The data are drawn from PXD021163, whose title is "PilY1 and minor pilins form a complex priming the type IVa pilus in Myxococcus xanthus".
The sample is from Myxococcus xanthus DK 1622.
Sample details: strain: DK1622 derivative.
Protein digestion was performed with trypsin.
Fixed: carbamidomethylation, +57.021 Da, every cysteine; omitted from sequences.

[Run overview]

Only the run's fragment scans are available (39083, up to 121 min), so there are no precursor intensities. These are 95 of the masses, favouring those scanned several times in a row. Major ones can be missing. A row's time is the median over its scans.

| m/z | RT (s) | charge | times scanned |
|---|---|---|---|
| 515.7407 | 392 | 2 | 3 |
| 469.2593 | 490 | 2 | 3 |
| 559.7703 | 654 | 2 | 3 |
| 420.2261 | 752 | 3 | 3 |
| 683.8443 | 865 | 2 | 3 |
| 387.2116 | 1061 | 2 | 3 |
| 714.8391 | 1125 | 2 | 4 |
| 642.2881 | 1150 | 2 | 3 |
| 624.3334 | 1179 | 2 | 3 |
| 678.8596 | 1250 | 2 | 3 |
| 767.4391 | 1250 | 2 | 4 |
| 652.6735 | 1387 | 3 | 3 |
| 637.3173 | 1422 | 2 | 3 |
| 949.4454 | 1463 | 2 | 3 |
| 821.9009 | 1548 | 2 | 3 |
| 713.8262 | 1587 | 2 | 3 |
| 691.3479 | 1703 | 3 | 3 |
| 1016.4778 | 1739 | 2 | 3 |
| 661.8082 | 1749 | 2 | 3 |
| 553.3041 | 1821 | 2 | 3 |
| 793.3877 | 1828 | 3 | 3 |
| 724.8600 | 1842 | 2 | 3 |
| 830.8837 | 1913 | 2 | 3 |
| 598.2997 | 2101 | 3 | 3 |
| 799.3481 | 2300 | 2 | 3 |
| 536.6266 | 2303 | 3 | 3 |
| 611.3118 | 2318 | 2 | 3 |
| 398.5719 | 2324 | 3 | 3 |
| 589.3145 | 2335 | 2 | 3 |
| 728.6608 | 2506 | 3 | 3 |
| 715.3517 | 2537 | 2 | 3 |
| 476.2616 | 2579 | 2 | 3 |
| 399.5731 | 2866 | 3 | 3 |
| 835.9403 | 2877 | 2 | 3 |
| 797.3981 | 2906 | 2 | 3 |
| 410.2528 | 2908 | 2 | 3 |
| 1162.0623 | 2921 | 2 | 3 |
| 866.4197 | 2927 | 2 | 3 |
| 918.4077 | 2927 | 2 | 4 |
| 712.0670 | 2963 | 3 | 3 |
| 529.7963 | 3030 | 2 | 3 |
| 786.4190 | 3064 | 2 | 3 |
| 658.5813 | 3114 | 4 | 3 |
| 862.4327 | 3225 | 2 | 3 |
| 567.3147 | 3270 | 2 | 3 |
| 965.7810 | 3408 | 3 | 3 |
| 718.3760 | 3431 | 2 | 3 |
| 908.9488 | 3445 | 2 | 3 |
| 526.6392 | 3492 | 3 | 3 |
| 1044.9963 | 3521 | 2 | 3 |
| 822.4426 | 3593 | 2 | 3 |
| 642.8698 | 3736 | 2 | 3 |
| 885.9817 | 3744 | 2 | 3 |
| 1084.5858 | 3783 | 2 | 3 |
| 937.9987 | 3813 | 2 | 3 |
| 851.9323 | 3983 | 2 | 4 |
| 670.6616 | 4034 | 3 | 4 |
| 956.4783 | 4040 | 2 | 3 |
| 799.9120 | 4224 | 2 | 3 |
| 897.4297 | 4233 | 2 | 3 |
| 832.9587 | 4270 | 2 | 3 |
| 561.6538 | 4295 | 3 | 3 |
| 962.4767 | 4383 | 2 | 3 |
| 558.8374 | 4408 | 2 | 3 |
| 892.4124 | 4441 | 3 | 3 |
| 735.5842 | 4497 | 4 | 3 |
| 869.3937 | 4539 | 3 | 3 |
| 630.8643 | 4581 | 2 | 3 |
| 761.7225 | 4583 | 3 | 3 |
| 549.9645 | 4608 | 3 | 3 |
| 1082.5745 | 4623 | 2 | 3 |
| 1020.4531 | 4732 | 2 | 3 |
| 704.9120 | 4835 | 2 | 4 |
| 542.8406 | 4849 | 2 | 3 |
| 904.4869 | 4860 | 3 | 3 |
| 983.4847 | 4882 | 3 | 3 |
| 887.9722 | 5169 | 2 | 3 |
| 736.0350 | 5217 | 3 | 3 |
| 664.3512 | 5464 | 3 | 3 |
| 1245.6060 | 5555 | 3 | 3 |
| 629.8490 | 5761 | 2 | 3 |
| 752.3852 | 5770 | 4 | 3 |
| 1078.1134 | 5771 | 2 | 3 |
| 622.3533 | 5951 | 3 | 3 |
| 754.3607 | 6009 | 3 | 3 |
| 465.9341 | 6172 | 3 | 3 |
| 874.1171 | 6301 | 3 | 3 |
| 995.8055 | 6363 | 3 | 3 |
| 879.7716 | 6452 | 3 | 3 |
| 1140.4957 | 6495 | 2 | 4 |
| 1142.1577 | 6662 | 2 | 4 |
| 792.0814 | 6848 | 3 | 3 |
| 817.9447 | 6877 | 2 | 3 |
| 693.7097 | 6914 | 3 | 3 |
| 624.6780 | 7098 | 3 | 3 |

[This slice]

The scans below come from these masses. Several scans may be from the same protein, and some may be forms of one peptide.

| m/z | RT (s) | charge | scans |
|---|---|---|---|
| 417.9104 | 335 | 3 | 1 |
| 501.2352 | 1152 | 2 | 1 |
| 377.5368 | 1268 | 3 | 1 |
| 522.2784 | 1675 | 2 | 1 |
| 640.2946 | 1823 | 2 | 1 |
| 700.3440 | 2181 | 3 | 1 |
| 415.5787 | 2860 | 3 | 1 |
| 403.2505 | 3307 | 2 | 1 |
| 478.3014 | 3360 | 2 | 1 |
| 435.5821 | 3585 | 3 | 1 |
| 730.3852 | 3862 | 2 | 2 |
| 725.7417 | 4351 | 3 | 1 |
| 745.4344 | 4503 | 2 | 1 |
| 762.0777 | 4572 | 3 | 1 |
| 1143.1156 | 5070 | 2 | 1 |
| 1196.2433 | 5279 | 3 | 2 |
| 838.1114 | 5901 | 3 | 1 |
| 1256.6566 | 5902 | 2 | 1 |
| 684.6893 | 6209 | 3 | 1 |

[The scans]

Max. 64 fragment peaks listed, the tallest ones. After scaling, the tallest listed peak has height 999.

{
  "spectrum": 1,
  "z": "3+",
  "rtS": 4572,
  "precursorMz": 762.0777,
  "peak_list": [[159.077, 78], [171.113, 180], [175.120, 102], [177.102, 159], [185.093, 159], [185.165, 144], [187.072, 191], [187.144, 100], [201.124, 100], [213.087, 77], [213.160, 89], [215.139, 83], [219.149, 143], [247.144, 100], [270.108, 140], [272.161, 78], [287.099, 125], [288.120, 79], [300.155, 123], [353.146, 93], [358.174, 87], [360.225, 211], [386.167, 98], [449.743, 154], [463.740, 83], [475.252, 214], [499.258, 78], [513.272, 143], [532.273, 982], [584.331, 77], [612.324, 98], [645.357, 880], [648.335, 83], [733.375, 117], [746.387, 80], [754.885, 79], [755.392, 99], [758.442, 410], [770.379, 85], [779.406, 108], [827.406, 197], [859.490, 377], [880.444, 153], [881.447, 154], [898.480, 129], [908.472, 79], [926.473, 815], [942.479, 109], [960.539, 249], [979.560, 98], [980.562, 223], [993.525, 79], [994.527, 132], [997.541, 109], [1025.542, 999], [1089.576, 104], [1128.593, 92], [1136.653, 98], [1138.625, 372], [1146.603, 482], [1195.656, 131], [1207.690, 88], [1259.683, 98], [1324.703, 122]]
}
First choice: FVIDHGTGVVIGETTLIGDNVK (99%)
From: Serine O-acetyltransferase (MXAN_1572, Q1DBZ9)
Peak labels:
1025.542: b10
532.273: y5
645.357: y6
926.473: b9
1146.603: y11
758.442: y7
859.490: y8
1138.625: b11
960.539: y9
475.252: b4
360.225: b3
827.406: b8
187.072: internal GE
171.113: internal IG
185.165: internal VI-CO
219.149: a2
513.272: b10(2+)
270.108: internal GET-H2O
1195.656: b12
898.480: a9
287.099: internal GDN
300.155: internal IGE
1324.703: b13
997.541: a10
1089.576: y10
247.144: b2
187.144: internal TL-CO
755.392: b15-H2O(2+) isotope
1259.683: y12
386.167: internal GDNV
1128.593: y11-H2O
213.160: internal VI
770.379: b7
463.740: b9(2+)
215.139: internal TL
288.120: internal GET
754.885: b15-H2O(2+)
908.472: b9-H2O
159.077: internal GT

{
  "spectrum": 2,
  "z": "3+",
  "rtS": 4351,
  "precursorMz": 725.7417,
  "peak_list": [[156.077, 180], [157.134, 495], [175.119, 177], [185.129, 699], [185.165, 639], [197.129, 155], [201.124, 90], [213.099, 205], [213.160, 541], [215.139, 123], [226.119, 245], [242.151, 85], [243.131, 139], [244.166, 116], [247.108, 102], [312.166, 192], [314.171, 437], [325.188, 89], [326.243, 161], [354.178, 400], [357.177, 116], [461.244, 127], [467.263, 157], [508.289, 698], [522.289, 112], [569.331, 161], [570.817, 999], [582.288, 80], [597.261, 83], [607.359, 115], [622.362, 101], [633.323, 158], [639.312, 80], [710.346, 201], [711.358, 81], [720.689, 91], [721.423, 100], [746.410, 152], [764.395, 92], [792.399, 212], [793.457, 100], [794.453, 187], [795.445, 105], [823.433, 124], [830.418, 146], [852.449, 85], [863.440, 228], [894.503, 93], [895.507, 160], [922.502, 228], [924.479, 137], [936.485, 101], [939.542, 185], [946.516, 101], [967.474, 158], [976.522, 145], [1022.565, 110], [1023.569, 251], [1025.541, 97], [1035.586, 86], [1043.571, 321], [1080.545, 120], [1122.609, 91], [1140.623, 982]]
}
First choice: VILAGDPQQLPPTVLSQEAAK (99%)
From: DNA helicase (MXAN_5972, Q1CZR6)
Peak labels:
570.817: y11(2+)
1140.623: y11
185.165: a2
213.160: b2
354.178: internal PQQ
1043.571: y10
922.502: b9
794.453: b8
569.331: b6
326.243: b3
633.323: y6
467.263: internal PQQL
746.410: y7
357.177: internal LAGD
522.289: y10(2+)
795.445: y15-NH3(2+)
946.516: y9
894.503: a9
1122.609: y11-H2O
201.124: y2-NH3
1035.586: b10
852.449: y16-H2O(2+)
242.151: internal LAG

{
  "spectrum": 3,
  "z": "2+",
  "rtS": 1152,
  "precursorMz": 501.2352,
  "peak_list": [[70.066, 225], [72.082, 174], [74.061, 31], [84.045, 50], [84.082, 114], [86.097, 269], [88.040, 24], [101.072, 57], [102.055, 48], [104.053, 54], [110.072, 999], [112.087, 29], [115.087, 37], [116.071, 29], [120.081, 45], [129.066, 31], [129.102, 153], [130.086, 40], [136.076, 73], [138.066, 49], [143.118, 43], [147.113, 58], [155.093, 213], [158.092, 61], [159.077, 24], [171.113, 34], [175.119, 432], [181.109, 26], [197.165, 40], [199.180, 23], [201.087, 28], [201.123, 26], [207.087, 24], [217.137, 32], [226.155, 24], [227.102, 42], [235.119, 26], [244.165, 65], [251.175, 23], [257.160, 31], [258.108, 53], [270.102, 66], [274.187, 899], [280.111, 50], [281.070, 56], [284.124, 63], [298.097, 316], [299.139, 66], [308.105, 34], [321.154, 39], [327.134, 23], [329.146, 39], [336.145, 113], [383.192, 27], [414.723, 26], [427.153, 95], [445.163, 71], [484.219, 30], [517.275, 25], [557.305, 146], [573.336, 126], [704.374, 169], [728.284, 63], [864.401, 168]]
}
First choice: HCFPADVR (99%)
From: Serine O-acetyltransferase (MXAN_1572, Q1DBZ9)
Peak labels:
110.072: H immonium
274.187: y2
175.119: y1
298.097: b2
70.066: P immonium
72.082: V immonium
704.374: y6
864.401: y7
557.305: y5
427.153: b3-H2O
445.163: b3
270.102: a2
284.124: internal PAD
728.284: b6
158.092: y1-NH3
280.111: internal CF-CO
120.081: F immonium
308.105: internal CF
257.160: y2-NH3
112.087: R-NH3 immonium
383.192: internal PADV
88.040: D immonium

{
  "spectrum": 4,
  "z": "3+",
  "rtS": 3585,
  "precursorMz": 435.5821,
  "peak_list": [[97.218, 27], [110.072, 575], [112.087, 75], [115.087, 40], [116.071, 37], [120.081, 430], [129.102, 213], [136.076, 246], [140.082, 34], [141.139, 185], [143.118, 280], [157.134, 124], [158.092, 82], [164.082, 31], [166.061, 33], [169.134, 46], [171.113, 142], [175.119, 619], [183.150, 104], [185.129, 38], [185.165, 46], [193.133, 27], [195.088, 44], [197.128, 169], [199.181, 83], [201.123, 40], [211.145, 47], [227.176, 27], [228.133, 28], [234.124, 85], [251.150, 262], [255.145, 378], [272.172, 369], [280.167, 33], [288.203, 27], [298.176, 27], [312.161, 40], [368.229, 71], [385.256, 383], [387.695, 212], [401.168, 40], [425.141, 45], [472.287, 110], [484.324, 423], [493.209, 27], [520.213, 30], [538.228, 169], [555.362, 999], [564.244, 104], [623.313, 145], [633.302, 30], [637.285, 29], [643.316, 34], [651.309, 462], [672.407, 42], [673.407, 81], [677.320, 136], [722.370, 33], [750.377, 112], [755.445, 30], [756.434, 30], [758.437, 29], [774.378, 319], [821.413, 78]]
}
First choice: LHN[Deamidated]GDLVAVLPR (95%)
From: DNA helicase (MXAN_5972, Q1CZR6)
Peak labels:
555.362: y5
175.119: y1
110.072: H immonium
651.309: b6
484.324: y4
385.256: y3
255.145: y2-NH3
272.172: y2
143.118: internal VA-CO
251.150: b2
538.228: b5
623.313: a6
171.113: internal VA
750.377: b7
183.150: internal LP-CO
158.092: y1-NH3
821.413: b8
112.087: R-NH3 immonium
368.229: y3-NH3
211.145: internal LP
425.141: internal HN[Deamidated]GD
401.168: internal N[Deamidated]GDL
520.213: b5-H2O
633.302: b6-H2O
193.133: y3(2+)

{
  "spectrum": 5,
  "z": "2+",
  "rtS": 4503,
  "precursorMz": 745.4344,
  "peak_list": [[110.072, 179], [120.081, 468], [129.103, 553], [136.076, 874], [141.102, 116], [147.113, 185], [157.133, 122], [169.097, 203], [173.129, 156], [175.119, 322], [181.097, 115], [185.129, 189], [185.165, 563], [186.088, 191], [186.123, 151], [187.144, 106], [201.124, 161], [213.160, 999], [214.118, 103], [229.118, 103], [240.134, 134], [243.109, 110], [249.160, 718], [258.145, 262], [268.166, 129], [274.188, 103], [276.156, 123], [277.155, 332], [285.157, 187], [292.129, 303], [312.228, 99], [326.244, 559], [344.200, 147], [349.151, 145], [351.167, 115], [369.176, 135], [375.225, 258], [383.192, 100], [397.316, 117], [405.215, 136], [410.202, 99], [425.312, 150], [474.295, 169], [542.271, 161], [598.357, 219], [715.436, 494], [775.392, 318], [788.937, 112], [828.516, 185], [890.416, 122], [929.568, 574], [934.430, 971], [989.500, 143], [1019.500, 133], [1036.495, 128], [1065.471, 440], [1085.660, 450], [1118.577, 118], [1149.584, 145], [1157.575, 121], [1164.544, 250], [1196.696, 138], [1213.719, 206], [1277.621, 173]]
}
First choice: IYQGVTLGALVVEK (99%)
From: Serine O-acetyltransferase (MXAN_1572, Q1DBZ9)
Peak labels:
136.076: Y immonium
249.160: a2
929.568: y9
129.103: y1-H2O
715.436: y7
1085.660: y11
277.155: b2
258.145: y2-H2O
375.225: y3
598.357: y12-H2O(2+)
1213.719: y12
285.157: internal QGV
828.516: y8
147.113: y1
474.295: y4
349.151: internal YQG
1196.696: b12-H2O
405.215: b3
276.156: y2
312.228: internal LVV
Likely interfering peptide: LVLVMPESMSVER/2 at m/z 745.39, with y1 175.119, b2 213.160, b3 326.244, b4 425.312, y8 934.430, y9 1065.471, y10 1164.544, y11 1277.621

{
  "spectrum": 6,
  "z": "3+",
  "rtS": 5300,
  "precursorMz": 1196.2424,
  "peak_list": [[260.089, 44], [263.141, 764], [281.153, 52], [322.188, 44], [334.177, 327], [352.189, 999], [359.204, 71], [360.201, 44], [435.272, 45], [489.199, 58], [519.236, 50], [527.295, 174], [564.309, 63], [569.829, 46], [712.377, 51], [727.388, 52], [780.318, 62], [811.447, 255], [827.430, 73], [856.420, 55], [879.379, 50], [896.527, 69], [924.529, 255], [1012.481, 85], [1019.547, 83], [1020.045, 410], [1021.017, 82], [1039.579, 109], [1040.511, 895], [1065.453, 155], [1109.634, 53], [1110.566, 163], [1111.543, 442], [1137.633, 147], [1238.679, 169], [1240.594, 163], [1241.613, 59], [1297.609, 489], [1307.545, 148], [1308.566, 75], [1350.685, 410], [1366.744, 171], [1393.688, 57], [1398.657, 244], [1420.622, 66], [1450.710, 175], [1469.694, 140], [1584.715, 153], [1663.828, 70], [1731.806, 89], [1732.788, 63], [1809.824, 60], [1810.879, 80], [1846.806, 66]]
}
First choice: AAIRN[Deamidated]GQVINVTGASGDLDFDATGEAPSEYELFR as its M+2 isotope (90%)
From: Receptor family ligand-binding protein (MXAN_1262, Q1DCV4)
Peak labels:
1040.511: y8
1297.609: y11
1111.543: y9
924.529: b9
811.447: b8
1398.657: y12
527.295: b5
1366.744: b14
1238.679: b12
1240.594: y10
1584.715: y14
1137.633: b11
1469.694: y13
1731.806: y15
896.527: a9
1846.806: y16
564.309: y4
856.420: y6
727.388: y5
712.377: b7
435.272: y3
260.089: internal SGD
322.188: y2

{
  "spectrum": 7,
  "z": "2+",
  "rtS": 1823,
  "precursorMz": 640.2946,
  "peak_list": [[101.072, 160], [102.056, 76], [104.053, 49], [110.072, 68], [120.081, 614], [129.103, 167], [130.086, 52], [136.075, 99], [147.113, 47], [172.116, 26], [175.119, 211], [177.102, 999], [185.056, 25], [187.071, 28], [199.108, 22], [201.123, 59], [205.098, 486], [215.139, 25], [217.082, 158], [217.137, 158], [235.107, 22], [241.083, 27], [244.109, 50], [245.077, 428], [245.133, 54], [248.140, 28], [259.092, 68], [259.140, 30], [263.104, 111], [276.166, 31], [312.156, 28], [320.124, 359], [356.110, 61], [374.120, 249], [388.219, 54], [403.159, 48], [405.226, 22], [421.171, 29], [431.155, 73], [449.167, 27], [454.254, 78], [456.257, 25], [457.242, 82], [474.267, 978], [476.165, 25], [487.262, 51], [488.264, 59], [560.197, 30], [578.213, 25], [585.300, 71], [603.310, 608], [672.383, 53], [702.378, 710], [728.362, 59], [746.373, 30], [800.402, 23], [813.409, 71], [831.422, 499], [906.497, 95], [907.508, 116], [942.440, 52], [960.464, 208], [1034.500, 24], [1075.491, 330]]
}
First choice: GFDEEVEPTTR (99%)
From: DNA helicase (MXAN_5972, Q1CZR6)
Peak labels:
177.102: a2
474.267: y4
702.378: y6
120.081: F immonium
603.310: y5
831.422: y7
205.098: b2
245.077: internal DE
320.124: b3
1075.491: y9
374.120: internal DEE
175.119: y1
960.464: y8
217.082: internal DE-CO
263.104: internal FD
457.242: y4-NH3
102.056: E immonium
431.155: b4-H2O
813.409: y7-H2O
585.300: y5-H2O
259.092: internal EE
356.110: internal DEE-H2O
276.166: y2
560.197: b5-H2O
259.140: y2-NH3
421.171: a4
241.083: internal EE-H2O
449.167: b4
456.257: y4-H2O
578.213: b5
199.108: internal PT
235.107: internal FD-CO

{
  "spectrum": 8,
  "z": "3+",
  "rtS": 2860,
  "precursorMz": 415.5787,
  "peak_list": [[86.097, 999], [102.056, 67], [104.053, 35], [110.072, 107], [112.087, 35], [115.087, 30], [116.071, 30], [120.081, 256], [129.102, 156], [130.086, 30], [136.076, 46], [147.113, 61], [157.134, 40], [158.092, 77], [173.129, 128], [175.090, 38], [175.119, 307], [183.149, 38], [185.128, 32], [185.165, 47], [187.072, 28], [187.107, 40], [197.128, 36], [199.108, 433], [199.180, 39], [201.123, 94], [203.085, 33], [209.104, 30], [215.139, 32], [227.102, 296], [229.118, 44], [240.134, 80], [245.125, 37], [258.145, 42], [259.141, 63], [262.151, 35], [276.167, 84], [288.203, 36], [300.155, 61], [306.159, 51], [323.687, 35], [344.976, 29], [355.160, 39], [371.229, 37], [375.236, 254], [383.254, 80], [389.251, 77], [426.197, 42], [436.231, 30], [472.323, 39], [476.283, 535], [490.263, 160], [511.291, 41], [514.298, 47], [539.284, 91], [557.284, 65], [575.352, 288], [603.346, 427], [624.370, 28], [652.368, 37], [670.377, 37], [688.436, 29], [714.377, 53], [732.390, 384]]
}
First choice: EKDAIIVSLTR (99%)
From: DNA helicase (MXAN_5972, Q1CZR6)
Peak labels:
86.097: L/I immonium
476.283: y4
175.119: y1
575.352: y5
173.129: internal SL-CO
201.123: internal SL
539.284: b5-H2O
276.167: y2
240.134: b2-H2O
158.092: y1-NH3
389.251: y3
102.056: a1
259.141: y2-NH3
300.155: internal DAI
426.197: b4-H2O
258.145: b2
187.107: internal VS
157.134: internal AI-CO
355.160: b3-H2O
652.368: b6-H2O
670.377: b6
197.128: internal LT-H2O
112.087: R-NH3 immonium
185.128: internal AI
215.139: internal LT
688.436: y6
187.072: internal DA

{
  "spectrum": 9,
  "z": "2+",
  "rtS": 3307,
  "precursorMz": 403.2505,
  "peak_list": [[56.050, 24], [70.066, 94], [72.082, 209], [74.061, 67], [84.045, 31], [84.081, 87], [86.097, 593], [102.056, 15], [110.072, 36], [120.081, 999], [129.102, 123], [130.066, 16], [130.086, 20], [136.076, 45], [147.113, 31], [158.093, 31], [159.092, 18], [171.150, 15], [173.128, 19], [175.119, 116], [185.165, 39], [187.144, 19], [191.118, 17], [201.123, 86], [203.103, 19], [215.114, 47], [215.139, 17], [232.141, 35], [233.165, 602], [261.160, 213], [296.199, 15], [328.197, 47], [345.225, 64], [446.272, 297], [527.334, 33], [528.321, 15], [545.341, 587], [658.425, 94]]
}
First choice: FLVTLGR (99%)
From: DNA helicase (MXAN_5972, Q1CZR6)
Peak labels:
120.081: F immonium
233.165: a2
86.097: L/I immonium
545.341: y5
446.272: y4
261.160: b2
72.082: V immonium
175.119: y1
658.425: y6
201.123: internal VT
74.061: T immonium
345.225: y3
328.197: y3-NH3
215.114: y2-NH3
232.141: y2
527.334: y5-H2O
158.093: y1-NH3
173.128: internal VT-CO
187.144: internal TL-CO
215.139: internal TL

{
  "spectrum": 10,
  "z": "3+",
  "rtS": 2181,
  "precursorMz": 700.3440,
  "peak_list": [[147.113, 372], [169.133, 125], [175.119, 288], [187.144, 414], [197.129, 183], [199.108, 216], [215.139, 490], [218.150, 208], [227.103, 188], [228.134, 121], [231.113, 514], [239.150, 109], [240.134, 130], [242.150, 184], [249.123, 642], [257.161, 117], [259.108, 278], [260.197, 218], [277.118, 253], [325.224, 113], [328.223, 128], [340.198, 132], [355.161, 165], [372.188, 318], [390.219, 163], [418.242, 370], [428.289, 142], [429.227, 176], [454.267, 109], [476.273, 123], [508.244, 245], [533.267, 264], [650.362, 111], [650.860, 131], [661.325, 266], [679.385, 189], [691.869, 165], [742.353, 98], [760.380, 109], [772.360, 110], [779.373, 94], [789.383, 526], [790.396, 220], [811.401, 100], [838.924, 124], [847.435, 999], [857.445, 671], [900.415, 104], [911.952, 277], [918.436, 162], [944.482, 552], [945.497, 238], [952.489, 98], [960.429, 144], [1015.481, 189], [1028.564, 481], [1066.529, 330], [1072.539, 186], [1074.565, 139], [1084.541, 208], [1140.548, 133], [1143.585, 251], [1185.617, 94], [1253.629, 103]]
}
First choice: EFEPTRPLNPEQQDATAR (99%)
From: DNA helicase (MXAN_5972, Q1CZR6)
Peak labels:
847.435: y15(2+)
249.123: a2
789.383: y7
418.242: y4
1066.529: b9-H2O
175.119: y1
259.108: b2-H2O
911.952: y16(2+)
661.325: y6
533.267: y5
277.118: b2
508.244: y9(2+)
790.396: y14-NH3(2+)
199.108: internal PT
1084.541: b9
679.385: internal PTRPLN
1015.481: y9
227.103: internal EP
355.161: internal PEQ
918.436: y8
838.924: y15-NH3(2+)
228.134: internal LN
772.360: y7-NH3
900.415: y8-H2O
952.489: b8-H2O
742.353: b6-H2O

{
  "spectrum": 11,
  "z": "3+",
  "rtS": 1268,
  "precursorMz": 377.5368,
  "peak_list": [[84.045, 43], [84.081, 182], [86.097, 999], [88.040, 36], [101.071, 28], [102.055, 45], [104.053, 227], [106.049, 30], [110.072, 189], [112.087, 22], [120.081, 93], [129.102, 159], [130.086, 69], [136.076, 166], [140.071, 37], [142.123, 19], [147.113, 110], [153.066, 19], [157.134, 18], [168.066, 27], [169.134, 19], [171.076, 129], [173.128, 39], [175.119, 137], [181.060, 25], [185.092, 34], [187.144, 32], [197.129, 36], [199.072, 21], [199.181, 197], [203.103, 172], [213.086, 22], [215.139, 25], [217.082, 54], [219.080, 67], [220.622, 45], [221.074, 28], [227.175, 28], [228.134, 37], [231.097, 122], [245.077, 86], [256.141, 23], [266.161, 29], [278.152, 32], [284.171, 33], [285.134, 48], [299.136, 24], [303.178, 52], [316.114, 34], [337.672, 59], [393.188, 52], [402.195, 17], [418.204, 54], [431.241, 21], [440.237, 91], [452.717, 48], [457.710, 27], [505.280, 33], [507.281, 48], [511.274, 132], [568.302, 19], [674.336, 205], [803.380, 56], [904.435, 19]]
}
First choice: LLTEYAHQR (99%)
From: Serine O-acetyltransferase (MXAN_1572, Q1DBZ9)
Peak labels:
86.097: L/I immonium
674.336: y5
199.181: a2
110.072: H immonium
203.103: internal TE-CO
136.076: Y immonium
175.119: y1
511.274: y4
231.097: internal TE
440.237: y3
337.672: y5(2+)
803.380: y6
303.178: y2
393.188: y6-H2O(2+)
452.717: y7(2+)
102.055: E immonium
220.622: y3(2+)
84.045: E-H2O immonium
197.129: internal LT-H2O
187.144: internal LT-CO
227.175: b2
101.071: Q immonium
215.139: internal LT
256.141: y4(2+)
213.086: internal TE-H2O
112.087: R-NH3 immonium
904.435: y7
402.195: y6(2+)

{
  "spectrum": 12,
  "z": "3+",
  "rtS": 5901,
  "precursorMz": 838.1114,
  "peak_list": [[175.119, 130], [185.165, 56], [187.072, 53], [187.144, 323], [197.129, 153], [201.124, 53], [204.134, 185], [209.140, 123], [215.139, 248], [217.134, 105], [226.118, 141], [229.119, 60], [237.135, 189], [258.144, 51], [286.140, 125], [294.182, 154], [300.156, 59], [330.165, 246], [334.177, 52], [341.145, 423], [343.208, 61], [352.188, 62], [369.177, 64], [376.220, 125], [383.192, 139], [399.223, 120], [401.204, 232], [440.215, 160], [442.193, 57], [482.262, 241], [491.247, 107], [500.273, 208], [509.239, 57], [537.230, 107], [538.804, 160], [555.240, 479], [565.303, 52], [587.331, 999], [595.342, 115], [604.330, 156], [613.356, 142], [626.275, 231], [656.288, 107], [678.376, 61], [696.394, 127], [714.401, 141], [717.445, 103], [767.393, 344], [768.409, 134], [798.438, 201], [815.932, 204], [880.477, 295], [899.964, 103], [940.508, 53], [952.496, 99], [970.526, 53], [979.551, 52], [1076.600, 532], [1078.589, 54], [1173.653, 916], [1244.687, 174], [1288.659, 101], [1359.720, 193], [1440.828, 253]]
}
First choice: TLDAVLTPGADVDAPPVLYLDTAGK (99%)
From: DNA helicase (MXAN_5972, Q1CZR6)
Peak labels:
587.331: y11(2+)
1173.653: y11
1076.600: y10
555.240: internal PGADVD
341.145: internal PGAD
767.393: y7
187.144: a2
880.477: y8
215.139: b2
330.165: b3
482.262: b5-H2O
401.204: b4
500.273: b5
1359.720: y13
204.134: y2
1244.687: y12
440.215: internal PGADV
538.804: y10(2+)
604.330: y6
294.182: internal PPV
197.129: b2-H2O
613.356: b6
226.118: internal PGA
714.401: b7
383.192: b4-H2O
696.394: b7-H2O
286.140: internal DAV
376.220: y4
399.223: internal LDAV
595.342: b6-H2O
491.247: y5
899.964: y18(2+)
229.119: internal LD
300.156: internal LDA
201.124: internal LD-CO
187.072: internal DA
979.551: y9
258.144: y3-NH3

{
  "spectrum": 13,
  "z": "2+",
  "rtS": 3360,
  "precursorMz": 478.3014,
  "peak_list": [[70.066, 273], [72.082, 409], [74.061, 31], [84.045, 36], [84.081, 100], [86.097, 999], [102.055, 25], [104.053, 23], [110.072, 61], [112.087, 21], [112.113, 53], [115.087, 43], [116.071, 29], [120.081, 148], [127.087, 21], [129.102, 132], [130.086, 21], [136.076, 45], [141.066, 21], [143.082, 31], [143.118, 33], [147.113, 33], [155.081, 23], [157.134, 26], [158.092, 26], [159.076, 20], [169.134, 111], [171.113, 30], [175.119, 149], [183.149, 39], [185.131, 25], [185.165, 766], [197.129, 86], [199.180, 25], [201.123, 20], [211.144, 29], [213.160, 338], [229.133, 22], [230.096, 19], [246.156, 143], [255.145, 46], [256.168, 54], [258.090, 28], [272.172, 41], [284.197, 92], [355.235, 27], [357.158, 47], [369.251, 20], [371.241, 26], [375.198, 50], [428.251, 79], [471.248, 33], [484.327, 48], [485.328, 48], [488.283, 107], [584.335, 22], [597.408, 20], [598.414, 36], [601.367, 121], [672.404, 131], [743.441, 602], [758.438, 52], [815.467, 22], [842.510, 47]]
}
First choice: LVAALLEAR (99%)
From: Serine O-acetyltransferase (MXAN_1572, Q1DBZ9)
Peak labels:
86.097: L/I immonium
185.165: a2
743.441: y7
72.082: V immonium
213.160: b2
175.119: y1
246.156: y2
672.404: y6
601.367: y5
488.283: y4
284.197: b3
256.168: internal AAL
375.198: y3
842.510: y8
115.087: internal AA-CO
84.045: E-H2O immonium
143.118: internal VA-CO
143.082: internal AA
171.113: internal VA
355.235: b4
158.092: y1-NH3
102.055: E immonium
229.133: y2-NH3
584.335: y5-NH3
112.087: R-NH3 immonium
369.251: internal AALL

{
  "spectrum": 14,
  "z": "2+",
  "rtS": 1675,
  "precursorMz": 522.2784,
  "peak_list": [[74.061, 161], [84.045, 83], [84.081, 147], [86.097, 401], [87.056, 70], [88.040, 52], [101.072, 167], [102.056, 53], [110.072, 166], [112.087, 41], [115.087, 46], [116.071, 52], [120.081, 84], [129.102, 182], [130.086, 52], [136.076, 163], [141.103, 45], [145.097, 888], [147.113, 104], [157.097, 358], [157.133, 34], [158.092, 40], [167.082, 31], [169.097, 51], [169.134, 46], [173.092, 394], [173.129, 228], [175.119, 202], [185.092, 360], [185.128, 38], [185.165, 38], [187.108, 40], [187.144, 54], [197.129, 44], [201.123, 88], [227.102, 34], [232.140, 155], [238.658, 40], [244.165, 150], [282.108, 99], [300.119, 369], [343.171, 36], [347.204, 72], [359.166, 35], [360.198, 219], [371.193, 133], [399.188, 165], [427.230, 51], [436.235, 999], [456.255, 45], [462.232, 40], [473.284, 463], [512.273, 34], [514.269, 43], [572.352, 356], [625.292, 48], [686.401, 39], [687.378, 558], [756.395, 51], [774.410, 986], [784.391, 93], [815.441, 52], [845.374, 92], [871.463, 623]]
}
First choice: TAPSDVLQGR (99%)
From: Receptor family ligand-binding protein (MXAN_1262, Q1DCV4)
Peak labels:
436.235: y8(2+)
774.410: y7
145.097: a2
871.463: y8
687.378: y6
473.284: y4
86.097: L/I immonium
173.092: b2
300.119: internal PSD
185.092: internal PS
157.097: internal PS-CO
572.352: y5
360.198: y3
175.119: y1
101.072: Q immonium
399.188: internal PSDV
74.061: a1
232.140: y2
282.108: internal PSD-H2O
84.045: Q-NH3 immonium
88.040: D immonium
756.395: y7-H2O
427.230: y8-H2O(2+)
169.097: internal AP
141.103: internal AP-CO
456.255: y4-NH3
112.087: R-NH3 immonium
158.092: y1-NH3
343.171: y3-NH3
512.273: internal PSDVL
167.082: internal PS-H2O

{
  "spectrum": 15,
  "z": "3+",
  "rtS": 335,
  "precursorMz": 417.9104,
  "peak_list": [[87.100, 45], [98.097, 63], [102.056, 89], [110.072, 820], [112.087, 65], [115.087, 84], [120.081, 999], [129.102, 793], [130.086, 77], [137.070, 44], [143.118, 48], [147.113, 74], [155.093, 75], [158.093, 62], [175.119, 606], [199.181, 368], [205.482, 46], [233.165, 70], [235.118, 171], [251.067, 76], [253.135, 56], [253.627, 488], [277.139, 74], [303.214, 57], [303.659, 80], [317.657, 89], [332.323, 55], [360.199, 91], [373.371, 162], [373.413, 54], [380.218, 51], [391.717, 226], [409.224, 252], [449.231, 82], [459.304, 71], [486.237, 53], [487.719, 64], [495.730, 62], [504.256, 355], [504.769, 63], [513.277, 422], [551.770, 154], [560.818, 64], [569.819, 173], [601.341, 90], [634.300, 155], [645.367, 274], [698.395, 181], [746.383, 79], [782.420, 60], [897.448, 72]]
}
First choice: LLKDHGEGVKR (99%)
From: DNA helicase (MXAN_5972, Q1CZR6)
Peak labels:
110.072: H immonium
175.119: y1
513.277: y9(2+)
199.181: a2
645.367: y6
391.717: y7(2+)
569.819: y10(2+)
102.056: E immonium
449.231: y8(2+)
897.448: y8
459.304: y4
112.087: R-NH3 immonium
560.818: y10-H2O(2+)
504.769: y9-NH3(2+)
158.093: y1-NH3
782.420: y7
303.214: y2
380.218: y10(3+)

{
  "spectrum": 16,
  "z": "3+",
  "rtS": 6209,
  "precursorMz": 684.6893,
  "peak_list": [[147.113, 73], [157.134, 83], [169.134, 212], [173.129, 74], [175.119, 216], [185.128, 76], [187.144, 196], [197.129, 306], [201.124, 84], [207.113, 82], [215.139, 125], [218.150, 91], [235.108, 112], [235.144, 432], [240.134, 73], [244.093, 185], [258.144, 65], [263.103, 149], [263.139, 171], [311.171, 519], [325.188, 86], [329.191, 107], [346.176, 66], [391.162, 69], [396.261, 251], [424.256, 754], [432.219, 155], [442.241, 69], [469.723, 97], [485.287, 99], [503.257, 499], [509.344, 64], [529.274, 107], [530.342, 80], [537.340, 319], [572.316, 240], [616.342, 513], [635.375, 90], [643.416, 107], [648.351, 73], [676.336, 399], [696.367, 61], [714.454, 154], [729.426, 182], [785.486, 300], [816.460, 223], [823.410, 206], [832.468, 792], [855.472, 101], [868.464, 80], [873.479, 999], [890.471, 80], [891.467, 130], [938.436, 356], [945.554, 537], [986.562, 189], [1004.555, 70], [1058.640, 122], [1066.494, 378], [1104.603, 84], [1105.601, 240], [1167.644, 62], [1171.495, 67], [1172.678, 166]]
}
First choice: ARDVSFFDQLGSLLAQER (99%)
From: DNA helicase (MXAN_5972, Q1CZR6)
Peak labels:
873.479: y8
616.342: y5
503.257: y4
676.336: b6
1066.494: b9
938.436: b8
816.460: y7
175.119: y1
823.410: b7
986.562: y9
729.426: y6
432.219: y3
529.274: b5
855.472: y8-H2O
469.723: b8(2+)
240.134: internal LGS-H2O
648.351: a6
442.241: b4
391.162: internal FDQ
258.144: internal LGS

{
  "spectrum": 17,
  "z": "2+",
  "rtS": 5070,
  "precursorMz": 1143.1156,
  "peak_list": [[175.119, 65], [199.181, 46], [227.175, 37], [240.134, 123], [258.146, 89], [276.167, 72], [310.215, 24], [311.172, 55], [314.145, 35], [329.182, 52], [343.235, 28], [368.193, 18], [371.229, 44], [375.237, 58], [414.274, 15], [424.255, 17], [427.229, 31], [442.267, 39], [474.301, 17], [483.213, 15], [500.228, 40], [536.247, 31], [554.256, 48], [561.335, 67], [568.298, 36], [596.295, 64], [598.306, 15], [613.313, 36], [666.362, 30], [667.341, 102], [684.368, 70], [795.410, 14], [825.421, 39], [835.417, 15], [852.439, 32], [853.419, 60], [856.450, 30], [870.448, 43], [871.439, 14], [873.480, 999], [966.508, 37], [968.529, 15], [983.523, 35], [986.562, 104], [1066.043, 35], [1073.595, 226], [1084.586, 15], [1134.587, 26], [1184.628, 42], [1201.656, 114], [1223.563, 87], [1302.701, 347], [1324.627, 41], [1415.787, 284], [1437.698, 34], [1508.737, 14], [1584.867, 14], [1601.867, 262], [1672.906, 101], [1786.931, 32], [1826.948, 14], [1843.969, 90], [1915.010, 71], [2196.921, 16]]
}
First choice: GSIIAGNAWLTQSIPSQSVVTR (99%)
From: Serine O-acetyltransferase (MXAN_1572, Q1DBZ9)
Peak labels:
873.480: y8
1302.701: y12
1415.787: y13
1601.867: y14
1073.595: y10
240.134: b3-H2O
1201.656: y11
986.562: y9
667.341: b8-NH3
1672.906: y15
1843.969: y17
258.146: b3
276.167: y2
1915.010: y18
684.368: b8
561.335: y5
175.119: y1
853.419: b9-NH3
375.237: y3
311.172: internal QSI-H2O
329.182: internal QSI
199.181: internal II-CO
371.229: b4
870.448: b9
1184.628: y11-NH3
442.267: b5
966.508: b10-NH3
227.175: internal II
983.523: b10
314.145: internal AGNA
1786.931: y16
852.439: b9-H2O
856.450: y8-NH3
666.362: b8-H2O
343.235: a4
424.255: b5-H2O
474.301: y4
414.274: a5
1084.586: b11
1826.948: y17-NH3

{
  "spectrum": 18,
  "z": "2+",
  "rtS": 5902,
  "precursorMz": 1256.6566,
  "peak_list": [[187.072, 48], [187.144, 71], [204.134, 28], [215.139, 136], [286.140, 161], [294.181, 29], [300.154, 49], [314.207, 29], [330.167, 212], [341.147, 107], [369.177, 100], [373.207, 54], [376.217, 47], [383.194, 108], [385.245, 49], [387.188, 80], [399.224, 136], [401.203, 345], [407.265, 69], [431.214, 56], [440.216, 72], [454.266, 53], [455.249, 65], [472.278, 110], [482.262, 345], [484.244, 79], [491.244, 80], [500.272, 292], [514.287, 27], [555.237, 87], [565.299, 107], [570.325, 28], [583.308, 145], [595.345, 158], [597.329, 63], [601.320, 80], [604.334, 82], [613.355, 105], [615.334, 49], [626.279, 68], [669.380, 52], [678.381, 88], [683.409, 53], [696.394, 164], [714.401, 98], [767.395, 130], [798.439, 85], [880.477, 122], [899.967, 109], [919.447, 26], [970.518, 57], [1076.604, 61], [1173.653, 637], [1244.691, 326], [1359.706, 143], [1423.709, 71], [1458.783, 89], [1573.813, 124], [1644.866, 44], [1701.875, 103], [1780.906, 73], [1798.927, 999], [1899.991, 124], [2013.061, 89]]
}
Same neutral mass as scan 12, in a different charge state and at about the same time. Shared peaks include that scan's y6, y7, y8, y10, y11, y12, y13 and y18(2+).
First choice: TLDAVLTPGADVDAPPVLYLDTAGK (90%)
From: DNA helicase (MXAN_5972, Q1CZR6)
Peak labels:
1798.927: y18
1173.653: y11
401.203: b4
482.262: b5-H2O
1244.691: y12
500.272: b5
330.167: b3
696.394: b7-H2O
286.140: internal DAV
595.345: b6-H2O
1359.706: y13
215.139: b2
399.224: internal LDAV
767.395: y7
1899.991: y19
1573.813: y15
880.477: y8
472.278: a5
899.967: y18(2+)
383.194: b4-H2O
341.147: internal PGAD
613.355: b6
1701.875: y17
714.401: b7
1458.783: y14
2013.061: y20
604.334: y6
491.244: y5
1780.906: y18-H2O
440.216: internal PGADV
187.144: a2
407.265: internal PPVL
1076.604: y10
373.207: a4
683.409: internal PPVLYL
300.154: internal LDA
385.245: internal AVLT
187.072: internal DA
376.217: y4
1644.866: y16
294.181: internal PPV
314.207: internal VLT
204.134: y2
570.325: internal PPVLY

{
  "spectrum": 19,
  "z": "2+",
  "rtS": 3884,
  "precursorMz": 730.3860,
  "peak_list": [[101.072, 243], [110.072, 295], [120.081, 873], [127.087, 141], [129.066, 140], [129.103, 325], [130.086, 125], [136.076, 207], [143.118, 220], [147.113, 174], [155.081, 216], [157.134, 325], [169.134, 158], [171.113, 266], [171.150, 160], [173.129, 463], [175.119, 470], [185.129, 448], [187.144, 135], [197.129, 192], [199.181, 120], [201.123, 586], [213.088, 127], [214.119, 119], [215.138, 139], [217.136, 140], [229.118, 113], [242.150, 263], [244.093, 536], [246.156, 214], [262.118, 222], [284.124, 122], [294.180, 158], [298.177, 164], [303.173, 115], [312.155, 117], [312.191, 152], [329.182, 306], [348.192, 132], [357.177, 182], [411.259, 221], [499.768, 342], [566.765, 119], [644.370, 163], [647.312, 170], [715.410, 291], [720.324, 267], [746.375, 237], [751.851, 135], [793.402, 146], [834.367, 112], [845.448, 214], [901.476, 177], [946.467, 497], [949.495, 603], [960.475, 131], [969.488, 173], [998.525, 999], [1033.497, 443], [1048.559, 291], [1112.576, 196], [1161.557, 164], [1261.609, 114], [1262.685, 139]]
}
First choice: SLFNPGEAGLVEAR (90%)
From: DNA helicase (MXAN_5972, Q1CZR6)
Peak labels:
998.525: y10
120.081: F immonium
201.123: b2
175.119: y1
173.129: a2
499.768: y10(2+)
715.410: y7
242.150: internal AGL
246.156: y2
1112.576: y11
901.476: y9
644.370: y6
348.192: b3
284.124: internal PGE
Likely interfering peptide: VPTLVGVSSLTTER/2 at m/z 729.91, with b2 197.129, b3 298.177, b4 411.259, y7 793.402, y9 949.495, y10 1048.559

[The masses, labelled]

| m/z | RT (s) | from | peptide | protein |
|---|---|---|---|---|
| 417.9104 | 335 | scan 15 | LLKDHGEGVKR | DNA helicase (Q1CZR6) |
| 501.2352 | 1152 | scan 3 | HCFPADVR | Serine O-acetyltransferase (Q1DBZ9) |
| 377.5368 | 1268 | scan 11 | LLTEYAHQR | Serine O-acetyltransferase (Q1DBZ9) |
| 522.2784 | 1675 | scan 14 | TAPSDVLQGR | Receptor family ligand-binding protein (Q1DCV4) |
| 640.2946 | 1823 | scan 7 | GFDEEVEPTTR | DNA helicase (Q1CZR6) |
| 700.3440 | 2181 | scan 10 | EFEPTRPLNPEQQDATAR | DNA helicase (Q1CZR6) |
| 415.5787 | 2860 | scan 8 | EKDAIIVSLTR | DNA helicase (Q1CZR6) |
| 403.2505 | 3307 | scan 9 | FLVTLGR | DNA helicase (Q1CZR6) |
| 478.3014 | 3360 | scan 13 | LVAALLEAR | Serine O-acetyltransferase (Q1DBZ9) |
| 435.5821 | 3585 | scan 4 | LHN[Deamidated]GDLVAVLPR | DNA helicase (Q1CZR6) |
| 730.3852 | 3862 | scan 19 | SLFNPGEAGLVEAR | DNA helicase (Q1CZR6) |
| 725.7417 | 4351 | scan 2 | VILAGDPQQLPPTVLSQEAAK | DNA helicase (Q1CZR6) |
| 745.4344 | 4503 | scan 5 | IYQGVTLGALVVEK | Serine O-acetyltransferase (Q1DBZ9) |
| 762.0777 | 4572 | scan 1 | FVIDHGTGVVIGETTLIGDNVK | Serine O-acetyltransferase (Q1DBZ9) |
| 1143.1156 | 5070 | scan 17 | GSIIAGNAWLTQSIPSQSVVTR | Serine O-acetyltransferase (Q1DBZ9) |
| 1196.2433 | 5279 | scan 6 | AAIRN[Deamidated]GQVINVTGASGDLDFDATGEAPSEYELFR as its M+2 isotope | Receptor family ligand-binding protein (Q1DCV4) |
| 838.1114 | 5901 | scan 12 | TLDAVLTPGADVDAPPVLYLDTAGK | DNA helicase (Q1CZR6) |
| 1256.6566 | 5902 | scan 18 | TLDAVLTPGADVDAPPVLYLDTAGK | DNA helicase (Q1CZR6) |
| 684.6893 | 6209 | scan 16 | ARDVSFFDQLGSLLAQER | DNA helicase (Q1CZR6) |

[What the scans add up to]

- Scans 1, 3, 5, 11, 13 and 17: 6 peptides of Serine O-acetyltransferase (MXAN_1572, Q1DBZ9). These scans cover residues 8-16, 19-26, 149-157, 172-207 and 240-261 of its 281 residues.
- Scans 2, 4, 7, 8, 9, 10, 12, 15, 16, 18 and 19: 10 peptides of DNA helicase (MXAN_5972, Q1CZR6). These scans cover residues 2-19, 61-67, 77-88, 174-191, 387-407, 418-428, 463-512 and 562-572 of its 639 residues.
- Scans 6 and 14: 2 peptides of Receptor family ligand-binding protein (MXAN_1262, Q1DCV4). These scans cover residues 188-197 and 426-459 of its 476 residues.